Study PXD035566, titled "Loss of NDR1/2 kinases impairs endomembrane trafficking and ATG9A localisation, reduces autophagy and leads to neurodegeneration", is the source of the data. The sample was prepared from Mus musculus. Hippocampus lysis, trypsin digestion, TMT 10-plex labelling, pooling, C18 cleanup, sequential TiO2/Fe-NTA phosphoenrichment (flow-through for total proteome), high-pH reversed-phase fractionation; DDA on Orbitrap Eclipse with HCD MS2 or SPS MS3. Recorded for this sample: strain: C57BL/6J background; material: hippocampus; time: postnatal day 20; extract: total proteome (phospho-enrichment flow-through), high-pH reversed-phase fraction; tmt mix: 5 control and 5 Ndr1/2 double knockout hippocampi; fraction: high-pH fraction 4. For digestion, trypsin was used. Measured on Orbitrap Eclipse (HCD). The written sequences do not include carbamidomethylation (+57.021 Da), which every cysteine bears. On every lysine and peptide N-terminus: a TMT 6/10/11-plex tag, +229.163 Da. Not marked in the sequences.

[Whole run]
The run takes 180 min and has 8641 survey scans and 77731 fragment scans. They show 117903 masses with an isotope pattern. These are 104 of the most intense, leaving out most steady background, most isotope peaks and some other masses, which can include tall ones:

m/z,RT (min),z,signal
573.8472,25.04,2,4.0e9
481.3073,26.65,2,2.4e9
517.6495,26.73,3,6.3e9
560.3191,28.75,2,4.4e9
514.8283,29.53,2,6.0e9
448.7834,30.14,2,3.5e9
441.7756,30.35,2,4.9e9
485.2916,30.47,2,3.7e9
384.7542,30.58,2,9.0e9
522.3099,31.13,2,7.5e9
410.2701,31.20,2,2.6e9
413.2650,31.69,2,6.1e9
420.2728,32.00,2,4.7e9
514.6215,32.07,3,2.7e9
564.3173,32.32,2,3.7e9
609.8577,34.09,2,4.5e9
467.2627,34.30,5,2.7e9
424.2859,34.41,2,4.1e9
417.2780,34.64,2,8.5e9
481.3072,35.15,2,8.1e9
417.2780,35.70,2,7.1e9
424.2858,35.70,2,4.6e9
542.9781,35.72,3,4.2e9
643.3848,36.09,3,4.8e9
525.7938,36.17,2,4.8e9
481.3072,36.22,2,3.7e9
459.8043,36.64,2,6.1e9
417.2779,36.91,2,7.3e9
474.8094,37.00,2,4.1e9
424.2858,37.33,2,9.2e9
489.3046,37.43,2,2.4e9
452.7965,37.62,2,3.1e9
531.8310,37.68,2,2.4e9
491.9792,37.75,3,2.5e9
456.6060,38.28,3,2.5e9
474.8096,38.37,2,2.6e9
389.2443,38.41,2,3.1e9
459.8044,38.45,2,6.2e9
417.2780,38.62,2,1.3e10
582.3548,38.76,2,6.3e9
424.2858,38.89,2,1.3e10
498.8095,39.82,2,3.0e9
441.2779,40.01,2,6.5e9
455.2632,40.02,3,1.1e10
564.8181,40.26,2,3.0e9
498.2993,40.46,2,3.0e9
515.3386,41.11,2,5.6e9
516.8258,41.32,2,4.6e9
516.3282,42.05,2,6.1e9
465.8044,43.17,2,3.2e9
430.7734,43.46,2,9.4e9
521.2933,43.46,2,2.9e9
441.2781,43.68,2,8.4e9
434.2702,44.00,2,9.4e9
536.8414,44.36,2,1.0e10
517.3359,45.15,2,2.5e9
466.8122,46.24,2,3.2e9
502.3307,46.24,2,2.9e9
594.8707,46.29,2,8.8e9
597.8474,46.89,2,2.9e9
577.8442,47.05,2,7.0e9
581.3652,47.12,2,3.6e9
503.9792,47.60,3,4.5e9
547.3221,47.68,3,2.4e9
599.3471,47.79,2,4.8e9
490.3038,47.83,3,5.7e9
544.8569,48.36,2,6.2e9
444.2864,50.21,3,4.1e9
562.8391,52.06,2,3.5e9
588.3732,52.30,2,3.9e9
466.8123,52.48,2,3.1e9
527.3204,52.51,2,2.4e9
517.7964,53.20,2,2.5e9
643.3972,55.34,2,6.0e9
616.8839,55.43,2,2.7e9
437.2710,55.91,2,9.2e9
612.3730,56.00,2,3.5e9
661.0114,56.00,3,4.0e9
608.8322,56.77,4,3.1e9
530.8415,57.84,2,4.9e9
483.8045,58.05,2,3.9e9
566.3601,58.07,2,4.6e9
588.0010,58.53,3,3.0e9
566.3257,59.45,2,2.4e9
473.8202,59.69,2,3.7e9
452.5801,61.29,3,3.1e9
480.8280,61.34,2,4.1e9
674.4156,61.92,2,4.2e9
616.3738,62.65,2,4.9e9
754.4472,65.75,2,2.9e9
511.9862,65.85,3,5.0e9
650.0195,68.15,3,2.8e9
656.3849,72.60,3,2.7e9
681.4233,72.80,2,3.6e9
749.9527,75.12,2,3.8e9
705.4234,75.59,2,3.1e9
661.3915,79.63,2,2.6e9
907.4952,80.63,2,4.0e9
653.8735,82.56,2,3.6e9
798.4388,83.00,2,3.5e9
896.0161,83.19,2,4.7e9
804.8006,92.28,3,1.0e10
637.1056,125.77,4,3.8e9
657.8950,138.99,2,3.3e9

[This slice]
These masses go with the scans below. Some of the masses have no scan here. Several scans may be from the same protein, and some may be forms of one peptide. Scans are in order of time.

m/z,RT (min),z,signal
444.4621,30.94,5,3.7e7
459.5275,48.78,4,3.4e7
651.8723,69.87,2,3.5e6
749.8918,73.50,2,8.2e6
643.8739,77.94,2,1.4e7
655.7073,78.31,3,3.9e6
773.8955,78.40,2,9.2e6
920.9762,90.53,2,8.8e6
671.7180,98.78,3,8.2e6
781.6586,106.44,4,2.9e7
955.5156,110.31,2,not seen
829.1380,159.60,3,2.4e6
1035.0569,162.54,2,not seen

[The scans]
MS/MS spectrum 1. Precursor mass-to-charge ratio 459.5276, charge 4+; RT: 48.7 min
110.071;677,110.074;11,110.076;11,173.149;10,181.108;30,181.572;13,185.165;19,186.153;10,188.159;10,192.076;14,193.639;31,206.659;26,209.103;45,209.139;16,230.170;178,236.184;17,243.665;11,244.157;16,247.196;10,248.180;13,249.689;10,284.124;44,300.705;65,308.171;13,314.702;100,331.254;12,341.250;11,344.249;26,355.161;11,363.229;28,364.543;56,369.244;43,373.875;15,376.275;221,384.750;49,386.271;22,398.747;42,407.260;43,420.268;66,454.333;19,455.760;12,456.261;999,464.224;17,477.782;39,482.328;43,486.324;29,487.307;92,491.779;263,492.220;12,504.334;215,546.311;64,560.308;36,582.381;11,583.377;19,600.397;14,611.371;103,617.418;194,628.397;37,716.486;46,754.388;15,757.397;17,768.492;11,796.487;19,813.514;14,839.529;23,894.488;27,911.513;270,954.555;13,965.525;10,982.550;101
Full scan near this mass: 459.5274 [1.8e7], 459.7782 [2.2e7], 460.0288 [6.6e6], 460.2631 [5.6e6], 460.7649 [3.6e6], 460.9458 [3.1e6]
Identified fragments: y1 +K = 376.275, y2 +Q = 504.334, y3 +L = 617.418, y4 +V = 716.486, b1 +R = 386.271, b1++ = 193.639, b3 +IE = 628.397, b3++ = 314.702, b4++ +P = 363.229, b5 +A = 796.487, b5++ = 398.747, b6 +D = 911.513, b6++ = 456.261, b7 +A = 982.550, b7++ = 491.779, b8++ +H = 560.308, b8+++ = 373.875, y2-H2O = 486.324, y2-NH3 = 487.307, y2-NH3++ = 244.157, b2-NH3 = 482.328, b3-NH3 = 611.371, b6-NH3 = 894.488, b7-NH3 = 965.525, a3 = 600.397, a5 = 768.492, a7 = 954.555, internal-AH-CO = 181.108, internal-AH = 209.103, internal-PAD = 284.124, internal-AHV = 308.171, internal-PADA = 355.161, internal-PADAH = 492.220, immonium H = 110.071, intact tag = 230.170
Putative peptide: RIEPADAHVLQK
How sure: 0.99
Other contenders: nothing close

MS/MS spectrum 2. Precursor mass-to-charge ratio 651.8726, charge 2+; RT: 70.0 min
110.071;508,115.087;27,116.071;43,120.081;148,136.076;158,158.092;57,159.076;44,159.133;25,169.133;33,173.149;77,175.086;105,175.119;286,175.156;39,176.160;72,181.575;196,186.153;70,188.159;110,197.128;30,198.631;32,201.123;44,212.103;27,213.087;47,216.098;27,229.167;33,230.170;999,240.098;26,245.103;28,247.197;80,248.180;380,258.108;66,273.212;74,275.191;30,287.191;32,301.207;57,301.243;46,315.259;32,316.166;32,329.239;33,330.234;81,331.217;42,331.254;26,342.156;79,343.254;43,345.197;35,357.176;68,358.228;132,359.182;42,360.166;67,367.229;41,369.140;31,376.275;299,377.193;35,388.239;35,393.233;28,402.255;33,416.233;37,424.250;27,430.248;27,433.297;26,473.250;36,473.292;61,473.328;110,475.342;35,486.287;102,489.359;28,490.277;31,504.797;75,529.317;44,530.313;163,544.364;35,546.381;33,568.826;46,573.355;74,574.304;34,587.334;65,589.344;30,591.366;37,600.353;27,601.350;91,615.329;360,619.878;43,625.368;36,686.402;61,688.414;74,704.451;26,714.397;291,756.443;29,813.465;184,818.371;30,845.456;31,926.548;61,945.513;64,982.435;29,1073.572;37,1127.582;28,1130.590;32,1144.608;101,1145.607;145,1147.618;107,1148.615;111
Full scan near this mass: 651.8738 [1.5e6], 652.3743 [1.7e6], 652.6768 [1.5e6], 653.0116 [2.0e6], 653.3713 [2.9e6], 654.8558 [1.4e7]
Identified fragments: y1 +R = 175.119, y2 +W(+15.99) = 377.193, y3 +L = 490.277, y4 +V = 589.344, y5 +V = 688.414, y7 +QE = 945.513, b1 +Q = 358.228, b2 +Q = 486.287, b3 +E = 615.329, b4 +V = 714.397, b5 +V = 813.465, b6 +L = 926.548, y1-NH3 = 158.092, y2-H2O = 359.182, y2-NH3 = 360.166, y3-NH3 = 473.250, a1 = 330.234, a3 = 587.334, a4 = 686.402, internal-QEV = 357.176, intact tag = 230.170
Putative peptide: QQEVVLW(+15.99)R
How sure: 0.90
Other contenders: nothing close

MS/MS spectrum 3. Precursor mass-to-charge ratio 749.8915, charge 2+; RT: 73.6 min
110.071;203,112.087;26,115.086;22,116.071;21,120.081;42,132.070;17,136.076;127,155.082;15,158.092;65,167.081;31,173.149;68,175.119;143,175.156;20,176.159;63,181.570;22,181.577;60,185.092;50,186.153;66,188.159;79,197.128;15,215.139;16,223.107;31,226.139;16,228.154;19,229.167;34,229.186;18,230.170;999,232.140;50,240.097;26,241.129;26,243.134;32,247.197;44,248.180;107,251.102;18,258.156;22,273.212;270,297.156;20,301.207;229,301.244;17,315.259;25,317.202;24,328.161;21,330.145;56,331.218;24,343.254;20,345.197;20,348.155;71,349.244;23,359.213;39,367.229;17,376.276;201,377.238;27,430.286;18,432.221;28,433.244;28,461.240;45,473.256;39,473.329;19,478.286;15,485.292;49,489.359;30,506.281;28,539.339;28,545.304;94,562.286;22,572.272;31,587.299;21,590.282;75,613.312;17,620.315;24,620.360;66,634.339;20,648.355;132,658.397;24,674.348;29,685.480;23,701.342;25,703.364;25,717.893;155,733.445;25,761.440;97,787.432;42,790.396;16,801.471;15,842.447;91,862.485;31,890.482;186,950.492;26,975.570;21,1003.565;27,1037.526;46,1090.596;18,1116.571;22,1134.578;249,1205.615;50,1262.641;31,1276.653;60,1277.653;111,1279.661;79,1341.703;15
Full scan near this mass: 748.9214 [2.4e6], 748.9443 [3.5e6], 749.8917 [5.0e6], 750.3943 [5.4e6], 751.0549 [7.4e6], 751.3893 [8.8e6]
Identified fragments: y1 +R = 175.119, b1 +A = 301.207, b3 +PS = 485.292, b4 +Y = 648.355, b5 +L = 761.440, b6 +E = 890.482, b7 +I = 1003.565, b8 +S = 1090.596, y1-NH3 = 158.092, y2-CH4SO = 258.156, y4-CH4SO = 432.221, y5-CH4SO = 545.304, y6-CH4SO = 674.348, y7-CH4SO = 787.432, y8-CH4SO = 950.492, y9-CH4SO = 1037.526, y10-CH4SO = 1134.578, a1 = 273.212, a4 = 620.360, a5 = 733.445, a6 = 862.485, a7 = 975.570, p-CH4SO++ = 717.893, internal-PSY-H2O = 330.145, internal-PSY = 348.155, internal-PSYL = 461.240, internal-PSYLE = 590.282, internal-PSYLEI = 703.364, immonium R-NH3 = 112.087, immonium Y = 136.076, intact tag = 230.170
Putative peptide: APSYLEISSM(+15.99)R
How sure: 0.99
Other contenders: nothing close

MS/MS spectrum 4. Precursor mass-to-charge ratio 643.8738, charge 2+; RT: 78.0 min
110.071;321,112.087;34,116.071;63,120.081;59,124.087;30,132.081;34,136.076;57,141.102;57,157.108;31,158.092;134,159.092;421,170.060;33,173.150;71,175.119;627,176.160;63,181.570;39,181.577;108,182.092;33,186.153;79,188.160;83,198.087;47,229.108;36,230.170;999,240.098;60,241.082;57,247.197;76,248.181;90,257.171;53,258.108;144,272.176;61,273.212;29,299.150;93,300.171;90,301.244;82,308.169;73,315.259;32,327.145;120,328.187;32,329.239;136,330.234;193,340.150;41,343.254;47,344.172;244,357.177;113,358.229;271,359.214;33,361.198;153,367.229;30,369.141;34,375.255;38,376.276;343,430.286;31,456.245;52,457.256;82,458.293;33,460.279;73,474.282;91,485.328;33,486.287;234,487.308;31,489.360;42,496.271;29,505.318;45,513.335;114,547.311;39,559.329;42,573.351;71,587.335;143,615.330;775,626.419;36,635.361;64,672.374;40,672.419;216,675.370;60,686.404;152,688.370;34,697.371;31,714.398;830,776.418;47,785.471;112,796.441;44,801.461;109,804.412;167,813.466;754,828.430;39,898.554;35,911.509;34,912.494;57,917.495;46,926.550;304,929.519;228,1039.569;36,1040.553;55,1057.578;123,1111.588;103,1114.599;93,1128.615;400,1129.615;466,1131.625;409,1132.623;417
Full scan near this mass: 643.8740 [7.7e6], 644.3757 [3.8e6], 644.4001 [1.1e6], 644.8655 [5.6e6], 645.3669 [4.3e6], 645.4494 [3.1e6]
Compared with scan 2, the neutral mass is about 16.00 Da lighter. The peaks in common include that scan's b1, b2, b3, b4, b5, b6 and y1. Shifted by that mass: scan 2's y2 to 361.198, y3 to 474.282, y4 to 573.351, y5 to 672.419, y7 to 929.519.
Identified fragments: y1 +R = 175.119, y2 +W = 361.198, y3 +L = 474.282, y4 +V = 573.351, y5 +V = 672.419, y6 +E = 801.461, y7 +Q = 929.519, b1 +Q = 358.229, b2 +Q = 486.287, b3 +E = 615.330, b4 +V = 714.398, b5 +V = 813.466, b6 +L = 926.550, y1-H2O = 157.108, y1-NH3 = 158.092, y2-NH3 = 344.172, y3-NH3 = 457.256, y7-H2O = 911.509, y7-NH3 = 912.494, b4-NH3 = 697.371, b5-NH3 = 796.441, a1 = 330.234, a2 = 458.293, a3 = 587.335, a4 = 686.404, a5 = 785.471, a6 = 898.554, p-NH3++ = 635.361, internal-QE-H2O = 240.098, internal-QE = 258.108, internal-LW-CO = 272.176, internal-LW = 300.171, internal-EVV = 328.187, internal-QEV = 357.177, internal-QEVV = 456.245, immonium R-NH3 = 112.087, immonium W = 159.092, intact tag = 230.170
Putative peptide: QQEVVLWR
How sure: 0.99
Other contenders: nothing close
Likely co-fragmented peptide: VMSQEIQEQLHK [z=3] - y1 = 376.276, b2 = 460.279, y2 = 513.335, b3 = 547.311, y3 = 626.419, b4 = 675.370, b5 = 804.412, b6 = 917.495

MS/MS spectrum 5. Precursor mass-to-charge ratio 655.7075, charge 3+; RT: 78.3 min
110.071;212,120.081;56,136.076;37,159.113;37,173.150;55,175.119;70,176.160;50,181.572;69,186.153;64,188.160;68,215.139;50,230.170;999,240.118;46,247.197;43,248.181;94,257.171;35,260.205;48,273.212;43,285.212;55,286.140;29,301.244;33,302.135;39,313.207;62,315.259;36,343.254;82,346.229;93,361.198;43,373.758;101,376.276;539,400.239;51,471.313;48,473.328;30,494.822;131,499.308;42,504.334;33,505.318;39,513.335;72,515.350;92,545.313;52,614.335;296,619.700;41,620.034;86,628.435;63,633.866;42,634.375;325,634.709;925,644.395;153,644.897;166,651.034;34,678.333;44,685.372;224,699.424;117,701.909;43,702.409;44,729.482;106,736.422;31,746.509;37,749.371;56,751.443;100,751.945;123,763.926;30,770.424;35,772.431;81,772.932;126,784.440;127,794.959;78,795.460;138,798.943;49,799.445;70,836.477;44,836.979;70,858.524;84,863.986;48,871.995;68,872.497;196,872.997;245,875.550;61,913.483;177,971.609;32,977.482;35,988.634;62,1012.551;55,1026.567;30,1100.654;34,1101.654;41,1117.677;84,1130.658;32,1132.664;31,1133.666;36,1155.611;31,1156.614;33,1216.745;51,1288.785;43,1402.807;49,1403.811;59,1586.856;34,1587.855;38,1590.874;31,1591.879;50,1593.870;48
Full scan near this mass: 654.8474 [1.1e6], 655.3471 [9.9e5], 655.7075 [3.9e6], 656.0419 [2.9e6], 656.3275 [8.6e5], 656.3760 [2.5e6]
Identified fragments: y1 +K = 376.276, y4 +TLR = 746.509, y4++ = 373.758, y5 +E = 875.550, y6 +I = 988.634, y6++ = 494.822, y7 +E = 1117.677, y8 +V = 1216.745, y9++ +A = 644.395, y10 +D = 1402.807, y10++ = 701.909, y11++ +V = 751.443, y12++ +S = 794.959, b4 = 678.333, b5 +A = 749.371, b7 +VE = 977.482, y2-NH3 = 515.350, y3-NH3 = 628.435, y4-NH3 = 729.482, y5-NH3 = 858.524, y6-NH3 = 971.609, y7-NH3 = 1100.654, b2-CH4SO = 400.239, b3-CH4SO = 499.308, b4-CH4SO = 614.335, b5-CH4SO = 685.372, b6-CH4SO = 784.440, b7-CH4SO = 913.483, b8-CH4SO = 1026.567, b9-CH4SO = 1155.611, p-CH4SO+++ = 634.375, internal-VDA = 286.140, internal-SVD = 302.135, intact tag = 230.170, y9++ isotope = 644.897, y10++ isotope = 702.409, y11++ isotope = 751.945, y12++ isotope = 795.460, y7-NH3 isotope = 1101.654, b9-CH4SO isotope = 1156.614, y10 isotope = 1403.811
Putative peptide: M(+15.99)SVDAVEIETLRK
How sure: 0.99
Other contenders: nothing close

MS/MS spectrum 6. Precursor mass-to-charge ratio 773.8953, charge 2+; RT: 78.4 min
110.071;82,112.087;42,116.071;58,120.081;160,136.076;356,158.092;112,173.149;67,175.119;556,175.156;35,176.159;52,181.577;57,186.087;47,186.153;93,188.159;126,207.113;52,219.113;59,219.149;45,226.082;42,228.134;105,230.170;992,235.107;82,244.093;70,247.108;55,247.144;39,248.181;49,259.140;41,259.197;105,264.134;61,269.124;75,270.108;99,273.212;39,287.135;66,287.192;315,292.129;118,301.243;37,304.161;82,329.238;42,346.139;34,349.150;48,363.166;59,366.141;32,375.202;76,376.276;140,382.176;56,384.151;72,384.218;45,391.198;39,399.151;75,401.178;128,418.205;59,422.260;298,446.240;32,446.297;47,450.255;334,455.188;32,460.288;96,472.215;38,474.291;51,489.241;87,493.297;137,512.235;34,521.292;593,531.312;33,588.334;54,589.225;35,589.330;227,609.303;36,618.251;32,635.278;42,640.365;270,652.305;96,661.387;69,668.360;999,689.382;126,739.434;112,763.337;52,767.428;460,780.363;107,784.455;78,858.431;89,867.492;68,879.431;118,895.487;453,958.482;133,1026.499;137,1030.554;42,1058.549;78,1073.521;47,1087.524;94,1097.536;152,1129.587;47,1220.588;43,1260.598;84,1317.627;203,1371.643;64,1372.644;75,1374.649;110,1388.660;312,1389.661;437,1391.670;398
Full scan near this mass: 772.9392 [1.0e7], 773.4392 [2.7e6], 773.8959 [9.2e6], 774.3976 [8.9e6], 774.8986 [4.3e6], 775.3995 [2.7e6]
Identified fragments: y1 +R = 175.119, y2 +E = 304.161, y3 +N = 418.205, y4 +A = 489.241, y5 +Y = 652.305, y6 +Q = 780.363, y7 +V = 879.431, y8 +F = 1026.499, y9 +A = 1097.536, y10 +Y = 1260.598, b1 +G = 287.192, b2 +Y = 450.255, b3 +A = 521.292, b4 +F = 668.360, b5 +V = 767.428, b6 +Q = 895.487, b7 +Y = 1058.549, b8 +A = 1129.587, y1-NH3 = 158.092, y2-NH3 = 287.135, y3-NH3 = 401.178, y4-NH3 = 472.215, y5-NH3 = 635.278, y6-NH3 = 763.337, y6-NH3++ = 382.176, a1 = 259.197, a2 = 422.260, a3 = 493.297, a4 = 640.365, a5 = 739.434, a6 = 867.492, a7 = 1030.554, internal-AN = 186.087, internal-YA-CO = 207.113, internal-AF = 219.113, internal-FV-CO = 219.149, internal-NE-H2O = 226.082, internal-VQ = 228.134, internal-YA = 235.107, internal-NE = 244.093, internal-FV = 247.144, internal-QY-CO = 264.134, internal-QY = 292.129, internal-YAN = 349.150, internal-QYA = 363.166, internal-FVQ = 375.202, internal-VQY = 391.198, internal-AFVQ = 446.240, immonium R-NH3 = 112.087, immonium F = 120.081, immonium Y = 136.076, intact tag = 230.170
Putative peptide: GYAFVQYANER
How sure: 0.99
Other contenders: nothing close

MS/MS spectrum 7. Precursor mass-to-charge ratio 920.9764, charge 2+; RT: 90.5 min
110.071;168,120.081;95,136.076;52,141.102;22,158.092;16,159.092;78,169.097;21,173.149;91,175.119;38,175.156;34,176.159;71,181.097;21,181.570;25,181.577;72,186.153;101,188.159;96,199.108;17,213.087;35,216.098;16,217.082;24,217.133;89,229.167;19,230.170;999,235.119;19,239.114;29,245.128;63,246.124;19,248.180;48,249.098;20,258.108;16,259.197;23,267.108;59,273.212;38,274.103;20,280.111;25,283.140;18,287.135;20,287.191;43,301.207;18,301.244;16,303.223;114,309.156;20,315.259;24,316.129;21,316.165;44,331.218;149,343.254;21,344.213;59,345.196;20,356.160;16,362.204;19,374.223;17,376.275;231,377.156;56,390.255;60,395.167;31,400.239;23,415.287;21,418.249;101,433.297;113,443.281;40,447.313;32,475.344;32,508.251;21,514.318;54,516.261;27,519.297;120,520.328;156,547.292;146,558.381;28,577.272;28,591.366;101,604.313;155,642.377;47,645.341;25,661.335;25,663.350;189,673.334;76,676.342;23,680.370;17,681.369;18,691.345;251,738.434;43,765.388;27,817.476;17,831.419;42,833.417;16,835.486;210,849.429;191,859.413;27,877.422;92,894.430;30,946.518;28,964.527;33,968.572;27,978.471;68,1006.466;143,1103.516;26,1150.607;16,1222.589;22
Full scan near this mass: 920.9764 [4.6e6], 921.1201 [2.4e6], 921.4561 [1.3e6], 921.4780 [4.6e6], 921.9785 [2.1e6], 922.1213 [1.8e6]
Identified fragments: y1 +K = 376.275, y2 +G = 433.297, y3 +S = 520.328, y4 +A = 591.366, y5 +F = 738.434, y6 +P = 835.486, y7 +E = 964.527, y8 +W = 1150.607, b1 +T = 331.218, b2 +S = 418.249, b3 +E = 547.292, b4 +G = 604.313, b5 +S = 691.345, b6 +W = 877.422, b7 +E = 1006.466, b8 +P = 1103.516, y2-H2O = 415.287, y6-H2O = 817.476, y7-H2O = 946.518, b2-H2O = 400.239, b5-H2O = 673.334, b6-H2O = 859.413, a1 = 303.223, a2 = 390.255, a3 = 519.297, a5 = 663.350, a6 = 849.429, a7 = 978.471, internal-ASG = 216.098, internal-SEG = 274.103, internal-PFA = 316.165, immonium F = 120.081, immonium W = 159.092, intact tag = 230.170
Putative peptide: TSEGSWEPFASGK
How sure: 0.99
Other contenders: nothing close

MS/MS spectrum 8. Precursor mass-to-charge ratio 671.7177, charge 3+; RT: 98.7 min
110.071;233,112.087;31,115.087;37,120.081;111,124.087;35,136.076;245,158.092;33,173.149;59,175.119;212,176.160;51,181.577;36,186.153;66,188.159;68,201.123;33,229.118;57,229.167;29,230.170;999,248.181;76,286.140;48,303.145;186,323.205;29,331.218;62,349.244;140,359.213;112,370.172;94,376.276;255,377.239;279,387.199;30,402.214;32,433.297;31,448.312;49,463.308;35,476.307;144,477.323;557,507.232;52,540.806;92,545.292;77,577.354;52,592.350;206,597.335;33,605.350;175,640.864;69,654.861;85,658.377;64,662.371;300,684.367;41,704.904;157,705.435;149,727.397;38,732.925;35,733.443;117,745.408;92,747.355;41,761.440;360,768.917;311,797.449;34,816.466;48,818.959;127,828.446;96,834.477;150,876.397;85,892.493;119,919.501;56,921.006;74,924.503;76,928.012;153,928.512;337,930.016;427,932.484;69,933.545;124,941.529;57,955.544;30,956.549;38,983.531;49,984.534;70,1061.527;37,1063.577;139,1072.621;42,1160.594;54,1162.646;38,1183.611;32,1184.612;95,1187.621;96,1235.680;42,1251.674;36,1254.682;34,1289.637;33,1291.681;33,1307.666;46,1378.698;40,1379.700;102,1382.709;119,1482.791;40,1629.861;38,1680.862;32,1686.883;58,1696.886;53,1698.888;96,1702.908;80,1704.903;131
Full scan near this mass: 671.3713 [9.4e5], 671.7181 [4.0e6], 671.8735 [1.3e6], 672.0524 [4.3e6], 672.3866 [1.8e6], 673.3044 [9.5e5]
Identified fragments: y1 +K = 376.276, y2 +T = 477.323, y3 +D = 592.350, y4 +L = 705.435, y5 +E = 834.477, y6 +V = 933.545, y10++ = 704.904, y12++ +VE = 818.959, b1 +F = 377.239, b2 +V = 476.307, b3 +E = 605.350, b4 +G = 662.371, b5 +V = 761.440, b6 +Y = 924.503, b7++ +R = 540.806, b9++ +VE = 654.861, b11++ +LD = 768.917, y5-H2O = 816.466, y7-NH3 = 1072.621, y8-NH3 = 1235.680, b7-NH3 = 1063.577, b8-NH3 = 1162.646, b9-NH3 = 1291.681, a1 = 349.244, a2 = 448.312, a3 = 577.354, a5 = 733.443, internal-VE-CO = 201.123, internal-VE = 229.118, internal-VEG = 286.140, immonium R-NH3 = 112.087, immonium F = 120.081, immonium Y = 136.076, intact tag = 230.170
Putative peptide: FVEGVYRVELDTK
How sure: 0.99
Other contenders: nothing close

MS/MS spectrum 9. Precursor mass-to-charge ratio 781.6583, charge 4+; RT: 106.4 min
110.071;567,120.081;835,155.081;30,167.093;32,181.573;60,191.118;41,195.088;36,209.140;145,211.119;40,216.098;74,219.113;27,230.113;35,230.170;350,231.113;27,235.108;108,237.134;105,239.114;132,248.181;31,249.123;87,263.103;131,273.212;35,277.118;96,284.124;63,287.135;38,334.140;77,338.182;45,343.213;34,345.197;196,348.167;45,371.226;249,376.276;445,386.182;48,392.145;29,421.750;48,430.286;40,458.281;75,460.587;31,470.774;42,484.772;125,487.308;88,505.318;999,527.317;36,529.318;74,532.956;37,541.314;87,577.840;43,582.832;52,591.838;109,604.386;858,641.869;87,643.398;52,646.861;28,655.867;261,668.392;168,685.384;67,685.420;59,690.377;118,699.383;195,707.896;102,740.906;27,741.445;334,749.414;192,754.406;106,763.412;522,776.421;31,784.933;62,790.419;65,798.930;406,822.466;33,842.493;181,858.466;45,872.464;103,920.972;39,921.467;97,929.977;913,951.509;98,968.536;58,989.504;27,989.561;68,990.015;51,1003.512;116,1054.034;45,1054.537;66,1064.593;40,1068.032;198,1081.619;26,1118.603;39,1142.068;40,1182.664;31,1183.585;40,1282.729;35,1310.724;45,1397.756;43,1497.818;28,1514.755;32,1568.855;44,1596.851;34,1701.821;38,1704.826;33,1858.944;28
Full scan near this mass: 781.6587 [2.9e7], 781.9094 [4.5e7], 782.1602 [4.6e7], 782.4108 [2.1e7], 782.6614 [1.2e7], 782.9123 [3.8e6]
Identified fragments: y1 +K = 376.276, y2 +E = 505.318, y3 +V = 604.386, y4 +H = 741.445, y4++ = 371.226, y5 +T = 842.493, y5++ = 421.750, y6 +F = 989.561, y7 +E = 1118.603, b1 +D = 345.197, b2 +L = 458.281, b3 +A = 529.318, b4 +R = 685.420, b4++ = 343.213, b7 +PGE = 968.536, b7++ = 484.772, b8 +I = 1081.619, b8++ = 541.314, b9 +T = 1182.664, b9++ = 591.838, b10 +Q = 1310.724, b10++ = 655.867, b11 +S = 1397.756, b11++ = 699.383, b12++ +Q = 763.412, b13 +A = 1596.851, b13++ = 798.930, b14++ +F = 872.464, b15 +D = 1858.944, b15++ = 929.977, b16++ +F = 1003.512, b17++ +E = 1068.032, y2-H2O = 487.308, b4-NH3 = 668.392, b6-NH3 = 822.466, b7-NH3 = 951.509, b8-NH3 = 1064.593, b9-H2O++ = 582.832, b10-H2O++ = 646.861, b11-H2O++ = 690.377, b12-H2O++ = 754.406, b13-NH3++ = 790.419, b15-H2O++ = 920.972, b15-NH3++ = 921.467, b19-NH3++ = 1183.585, a2 = 430.286, a10 = 1282.729, a13 = 1568.855, internal-PG = 155.081, internal-AF-CO = 191.118, internal-HV-CO = 209.140, internal-TH-CO = 211.119, internal-QS = 216.098, internal-AF = 219.113, internal-TQ = 230.113, internal-FT-H2O = 231.113, internal-FD-CO = 235.108, internal-HV = 237.134, internal-TH = 239.114, internal-FT = 249.123, internal-FD = 263.103, internal-FE = 277.118, internal-PGE = 284.124, internal-SQA = 287.135, internal-AFD = 334.140, internal-THV = 338.182, internal-FTH = 386.182, internal-DFE = 392.145, immonium H = 110.071, immonium F = 120.081, intact tag = 230.170
Putative peptide: DLARPGEITQSQAFDFEFTHVEK
How sure: 0.99
Other contenders: nothing close

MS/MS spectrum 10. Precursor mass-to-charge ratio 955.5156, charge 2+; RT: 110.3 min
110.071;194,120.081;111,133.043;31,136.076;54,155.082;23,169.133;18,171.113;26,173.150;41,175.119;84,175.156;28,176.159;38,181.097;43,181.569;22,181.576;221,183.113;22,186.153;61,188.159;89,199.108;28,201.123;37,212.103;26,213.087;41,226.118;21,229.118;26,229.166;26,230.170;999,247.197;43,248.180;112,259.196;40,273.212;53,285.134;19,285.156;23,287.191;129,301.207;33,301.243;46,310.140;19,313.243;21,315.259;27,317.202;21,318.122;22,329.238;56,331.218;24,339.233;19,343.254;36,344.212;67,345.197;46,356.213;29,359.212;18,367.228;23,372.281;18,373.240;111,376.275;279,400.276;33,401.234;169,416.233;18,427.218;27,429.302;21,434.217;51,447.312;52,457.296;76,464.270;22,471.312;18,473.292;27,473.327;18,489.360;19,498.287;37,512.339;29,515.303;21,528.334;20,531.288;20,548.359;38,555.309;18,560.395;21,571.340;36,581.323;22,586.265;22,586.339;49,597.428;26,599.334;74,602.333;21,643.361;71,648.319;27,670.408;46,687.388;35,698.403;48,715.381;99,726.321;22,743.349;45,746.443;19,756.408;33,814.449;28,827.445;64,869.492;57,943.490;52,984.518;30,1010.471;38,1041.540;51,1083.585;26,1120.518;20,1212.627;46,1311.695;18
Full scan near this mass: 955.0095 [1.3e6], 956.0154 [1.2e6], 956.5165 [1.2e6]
Identified fragments: none made
Putative peptide: no confident match

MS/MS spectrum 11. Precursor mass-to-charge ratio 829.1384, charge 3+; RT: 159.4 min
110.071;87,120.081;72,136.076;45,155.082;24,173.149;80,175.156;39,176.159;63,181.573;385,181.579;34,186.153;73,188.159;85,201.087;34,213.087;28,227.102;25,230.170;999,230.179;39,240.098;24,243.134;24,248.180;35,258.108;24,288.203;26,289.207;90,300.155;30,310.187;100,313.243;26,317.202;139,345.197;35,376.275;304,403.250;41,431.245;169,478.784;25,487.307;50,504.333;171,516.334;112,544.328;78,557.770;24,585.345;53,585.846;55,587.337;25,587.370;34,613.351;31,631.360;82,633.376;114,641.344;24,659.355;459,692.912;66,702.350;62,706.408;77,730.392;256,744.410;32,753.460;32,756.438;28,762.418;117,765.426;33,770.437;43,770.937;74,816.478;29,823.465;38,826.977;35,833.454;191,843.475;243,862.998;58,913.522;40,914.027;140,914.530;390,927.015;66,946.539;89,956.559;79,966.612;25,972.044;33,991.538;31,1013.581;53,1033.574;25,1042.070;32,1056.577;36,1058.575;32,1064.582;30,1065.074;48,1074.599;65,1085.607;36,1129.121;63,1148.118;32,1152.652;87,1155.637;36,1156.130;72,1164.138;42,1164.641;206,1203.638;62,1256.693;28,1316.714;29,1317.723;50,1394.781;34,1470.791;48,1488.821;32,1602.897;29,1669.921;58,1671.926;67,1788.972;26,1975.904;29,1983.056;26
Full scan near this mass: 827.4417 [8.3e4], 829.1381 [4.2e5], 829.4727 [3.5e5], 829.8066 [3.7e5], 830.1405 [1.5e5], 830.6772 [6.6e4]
Identified fragments: y1 +K = 376.275, y2 +Q = 504.333, y3 +E = 633.376, y4 +E = 762.418, y5 +A = 833.454, y6 +I = 946.539, y7 +Q = 1074.599, y8 +E = 1203.638, y9 +L = 1316.714, y11++ +GR = 765.426, y14++ +ALL = 914.027, b1 +S = 317.202, b2 +N = 431.245, b3 +I = 544.328, b4 +D = 659.355, b5 +A = 730.392, b6 +L = 843.475, b7 +L = 956.559, b8 +G = 1013.581, b9++ +R = 585.345, b11++ +LE = 706.408, b12++ +Q = 770.437, b13++ +I = 826.977, b15++ +AE = 927.015, b16++ +E = 991.538, y2-NH3 = 487.307, y4-H2O = 744.410, y7-H2O = 1056.577, b4-H2O = 641.344, b9-NH3 = 1152.652, b11-NH3 = 1394.781, a1 = 289.207, a2 = 403.250, a3 = 516.334, a4 = 631.360, p-NH3+++ = 823.465, internal-AE = 201.087, internal-EQ-H2O = 240.098, internal-LE = 243.134, internal-EQ = 258.108, internal-IDA = 300.155, intact tag = 230.170, b9++ isotope = 585.846, b12++ isotope = 770.937
Putative peptide: SNIDALLGRLEQIAEEQK
How sure: 0.99
Other contenders: nothing close

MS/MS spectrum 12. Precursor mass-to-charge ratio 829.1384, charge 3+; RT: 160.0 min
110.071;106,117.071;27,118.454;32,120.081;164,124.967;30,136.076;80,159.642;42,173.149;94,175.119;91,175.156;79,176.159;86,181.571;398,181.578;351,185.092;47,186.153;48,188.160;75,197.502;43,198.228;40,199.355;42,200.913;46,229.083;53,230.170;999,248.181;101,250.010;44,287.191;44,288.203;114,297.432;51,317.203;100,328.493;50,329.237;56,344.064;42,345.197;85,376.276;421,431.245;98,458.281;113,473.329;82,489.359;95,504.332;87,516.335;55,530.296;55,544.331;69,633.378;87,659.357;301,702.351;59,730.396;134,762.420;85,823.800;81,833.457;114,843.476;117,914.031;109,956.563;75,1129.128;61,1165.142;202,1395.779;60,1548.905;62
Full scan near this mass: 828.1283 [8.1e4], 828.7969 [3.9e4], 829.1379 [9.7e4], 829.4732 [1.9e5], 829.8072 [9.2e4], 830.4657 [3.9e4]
Same precursor as scan 11. The peaks in common include that scan's b6, b7, y1, y2, y3, y4, y5 and y14++.
Identified fragments: y1 +K = 376.276, y2 +Q = 504.332, y3 +E = 633.378, y4 +E = 762.420, y5 +A = 833.457, y14++ = 914.031, b1 +S = 317.203, b2 +N = 431.245, b3 +I = 544.331, b4 +D = 659.357, b5 +A = 730.396, b6 +L = 843.476, b7 +L = 956.563, a3 = 516.335, intact tag = 230.170
Putative peptide: SNIDALLGRLEQIAEEQK
How sure: 0.99
Other contenders: nothing close

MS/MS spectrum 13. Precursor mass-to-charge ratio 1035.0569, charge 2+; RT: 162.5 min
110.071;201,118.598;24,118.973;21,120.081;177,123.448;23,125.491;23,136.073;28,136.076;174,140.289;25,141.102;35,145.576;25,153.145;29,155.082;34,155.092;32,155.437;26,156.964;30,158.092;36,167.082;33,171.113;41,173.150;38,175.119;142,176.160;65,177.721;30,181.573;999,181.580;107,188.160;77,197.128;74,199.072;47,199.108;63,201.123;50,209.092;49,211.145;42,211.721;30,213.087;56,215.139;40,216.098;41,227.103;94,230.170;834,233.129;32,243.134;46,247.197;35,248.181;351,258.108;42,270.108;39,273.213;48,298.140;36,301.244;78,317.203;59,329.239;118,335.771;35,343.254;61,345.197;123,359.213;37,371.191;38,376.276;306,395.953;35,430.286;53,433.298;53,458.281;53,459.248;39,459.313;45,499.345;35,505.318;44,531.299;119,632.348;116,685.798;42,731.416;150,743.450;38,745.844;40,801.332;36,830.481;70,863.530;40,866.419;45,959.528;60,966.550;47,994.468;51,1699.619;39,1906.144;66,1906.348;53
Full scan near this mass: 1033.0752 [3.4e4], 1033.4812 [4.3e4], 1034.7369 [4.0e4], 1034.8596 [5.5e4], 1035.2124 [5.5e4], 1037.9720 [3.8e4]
Identified fragments: none made
Putative peptide: no confident match

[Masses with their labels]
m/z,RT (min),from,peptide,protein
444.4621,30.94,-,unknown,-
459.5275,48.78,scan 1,RIEPADAHVLQK,Naa50
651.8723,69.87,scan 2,QQEVVLW(+15.99)R,Vps26b
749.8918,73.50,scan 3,APSYLEISSM(+15.99)R,Gtf2i
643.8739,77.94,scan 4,QQEVVLWR,Vps26b
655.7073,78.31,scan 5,M(+15.99)SVDAVEIETLRK,Gtf2i
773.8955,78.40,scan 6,GYAFVQYANER,Raly
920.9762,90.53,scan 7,TSEGSWEPFASGK,Ttr
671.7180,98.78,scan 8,FVEGVYRVELDTK,Ttr
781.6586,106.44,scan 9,DLARPGEITQSQAFDFEFTHVEK,Vps26b
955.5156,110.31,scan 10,unknown,-
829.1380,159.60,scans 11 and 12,SNIDALLGRLEQIAEEQK,Raly
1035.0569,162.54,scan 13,unknown,-

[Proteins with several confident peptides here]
- Scans 2, 4 and 9: 2 peptides of Vacuolar protein sorting-associated protein 26B (Vps26b, Q8C0E2). These scans cover residues 92-114 and 287-294 of its 336 residues.
- Scans 3 and 5: 2 peptides of General transcription factor II-I (Gtf2i, Q9ESZ8). These scans cover residues 102-114 and 917-927 of its 998 residues.
- Scans 6, 11 and 12: 2 peptides of RNA-binding protein Raly (Raly, Q64012). These scans cover residues 56-66 and 199-216 of its 312 residues.
- Scans 7 and 8: 2 peptides of Transthyretin (Ttr, P07309). These scans cover residues 56-68 and 84-96 of its 147 residues.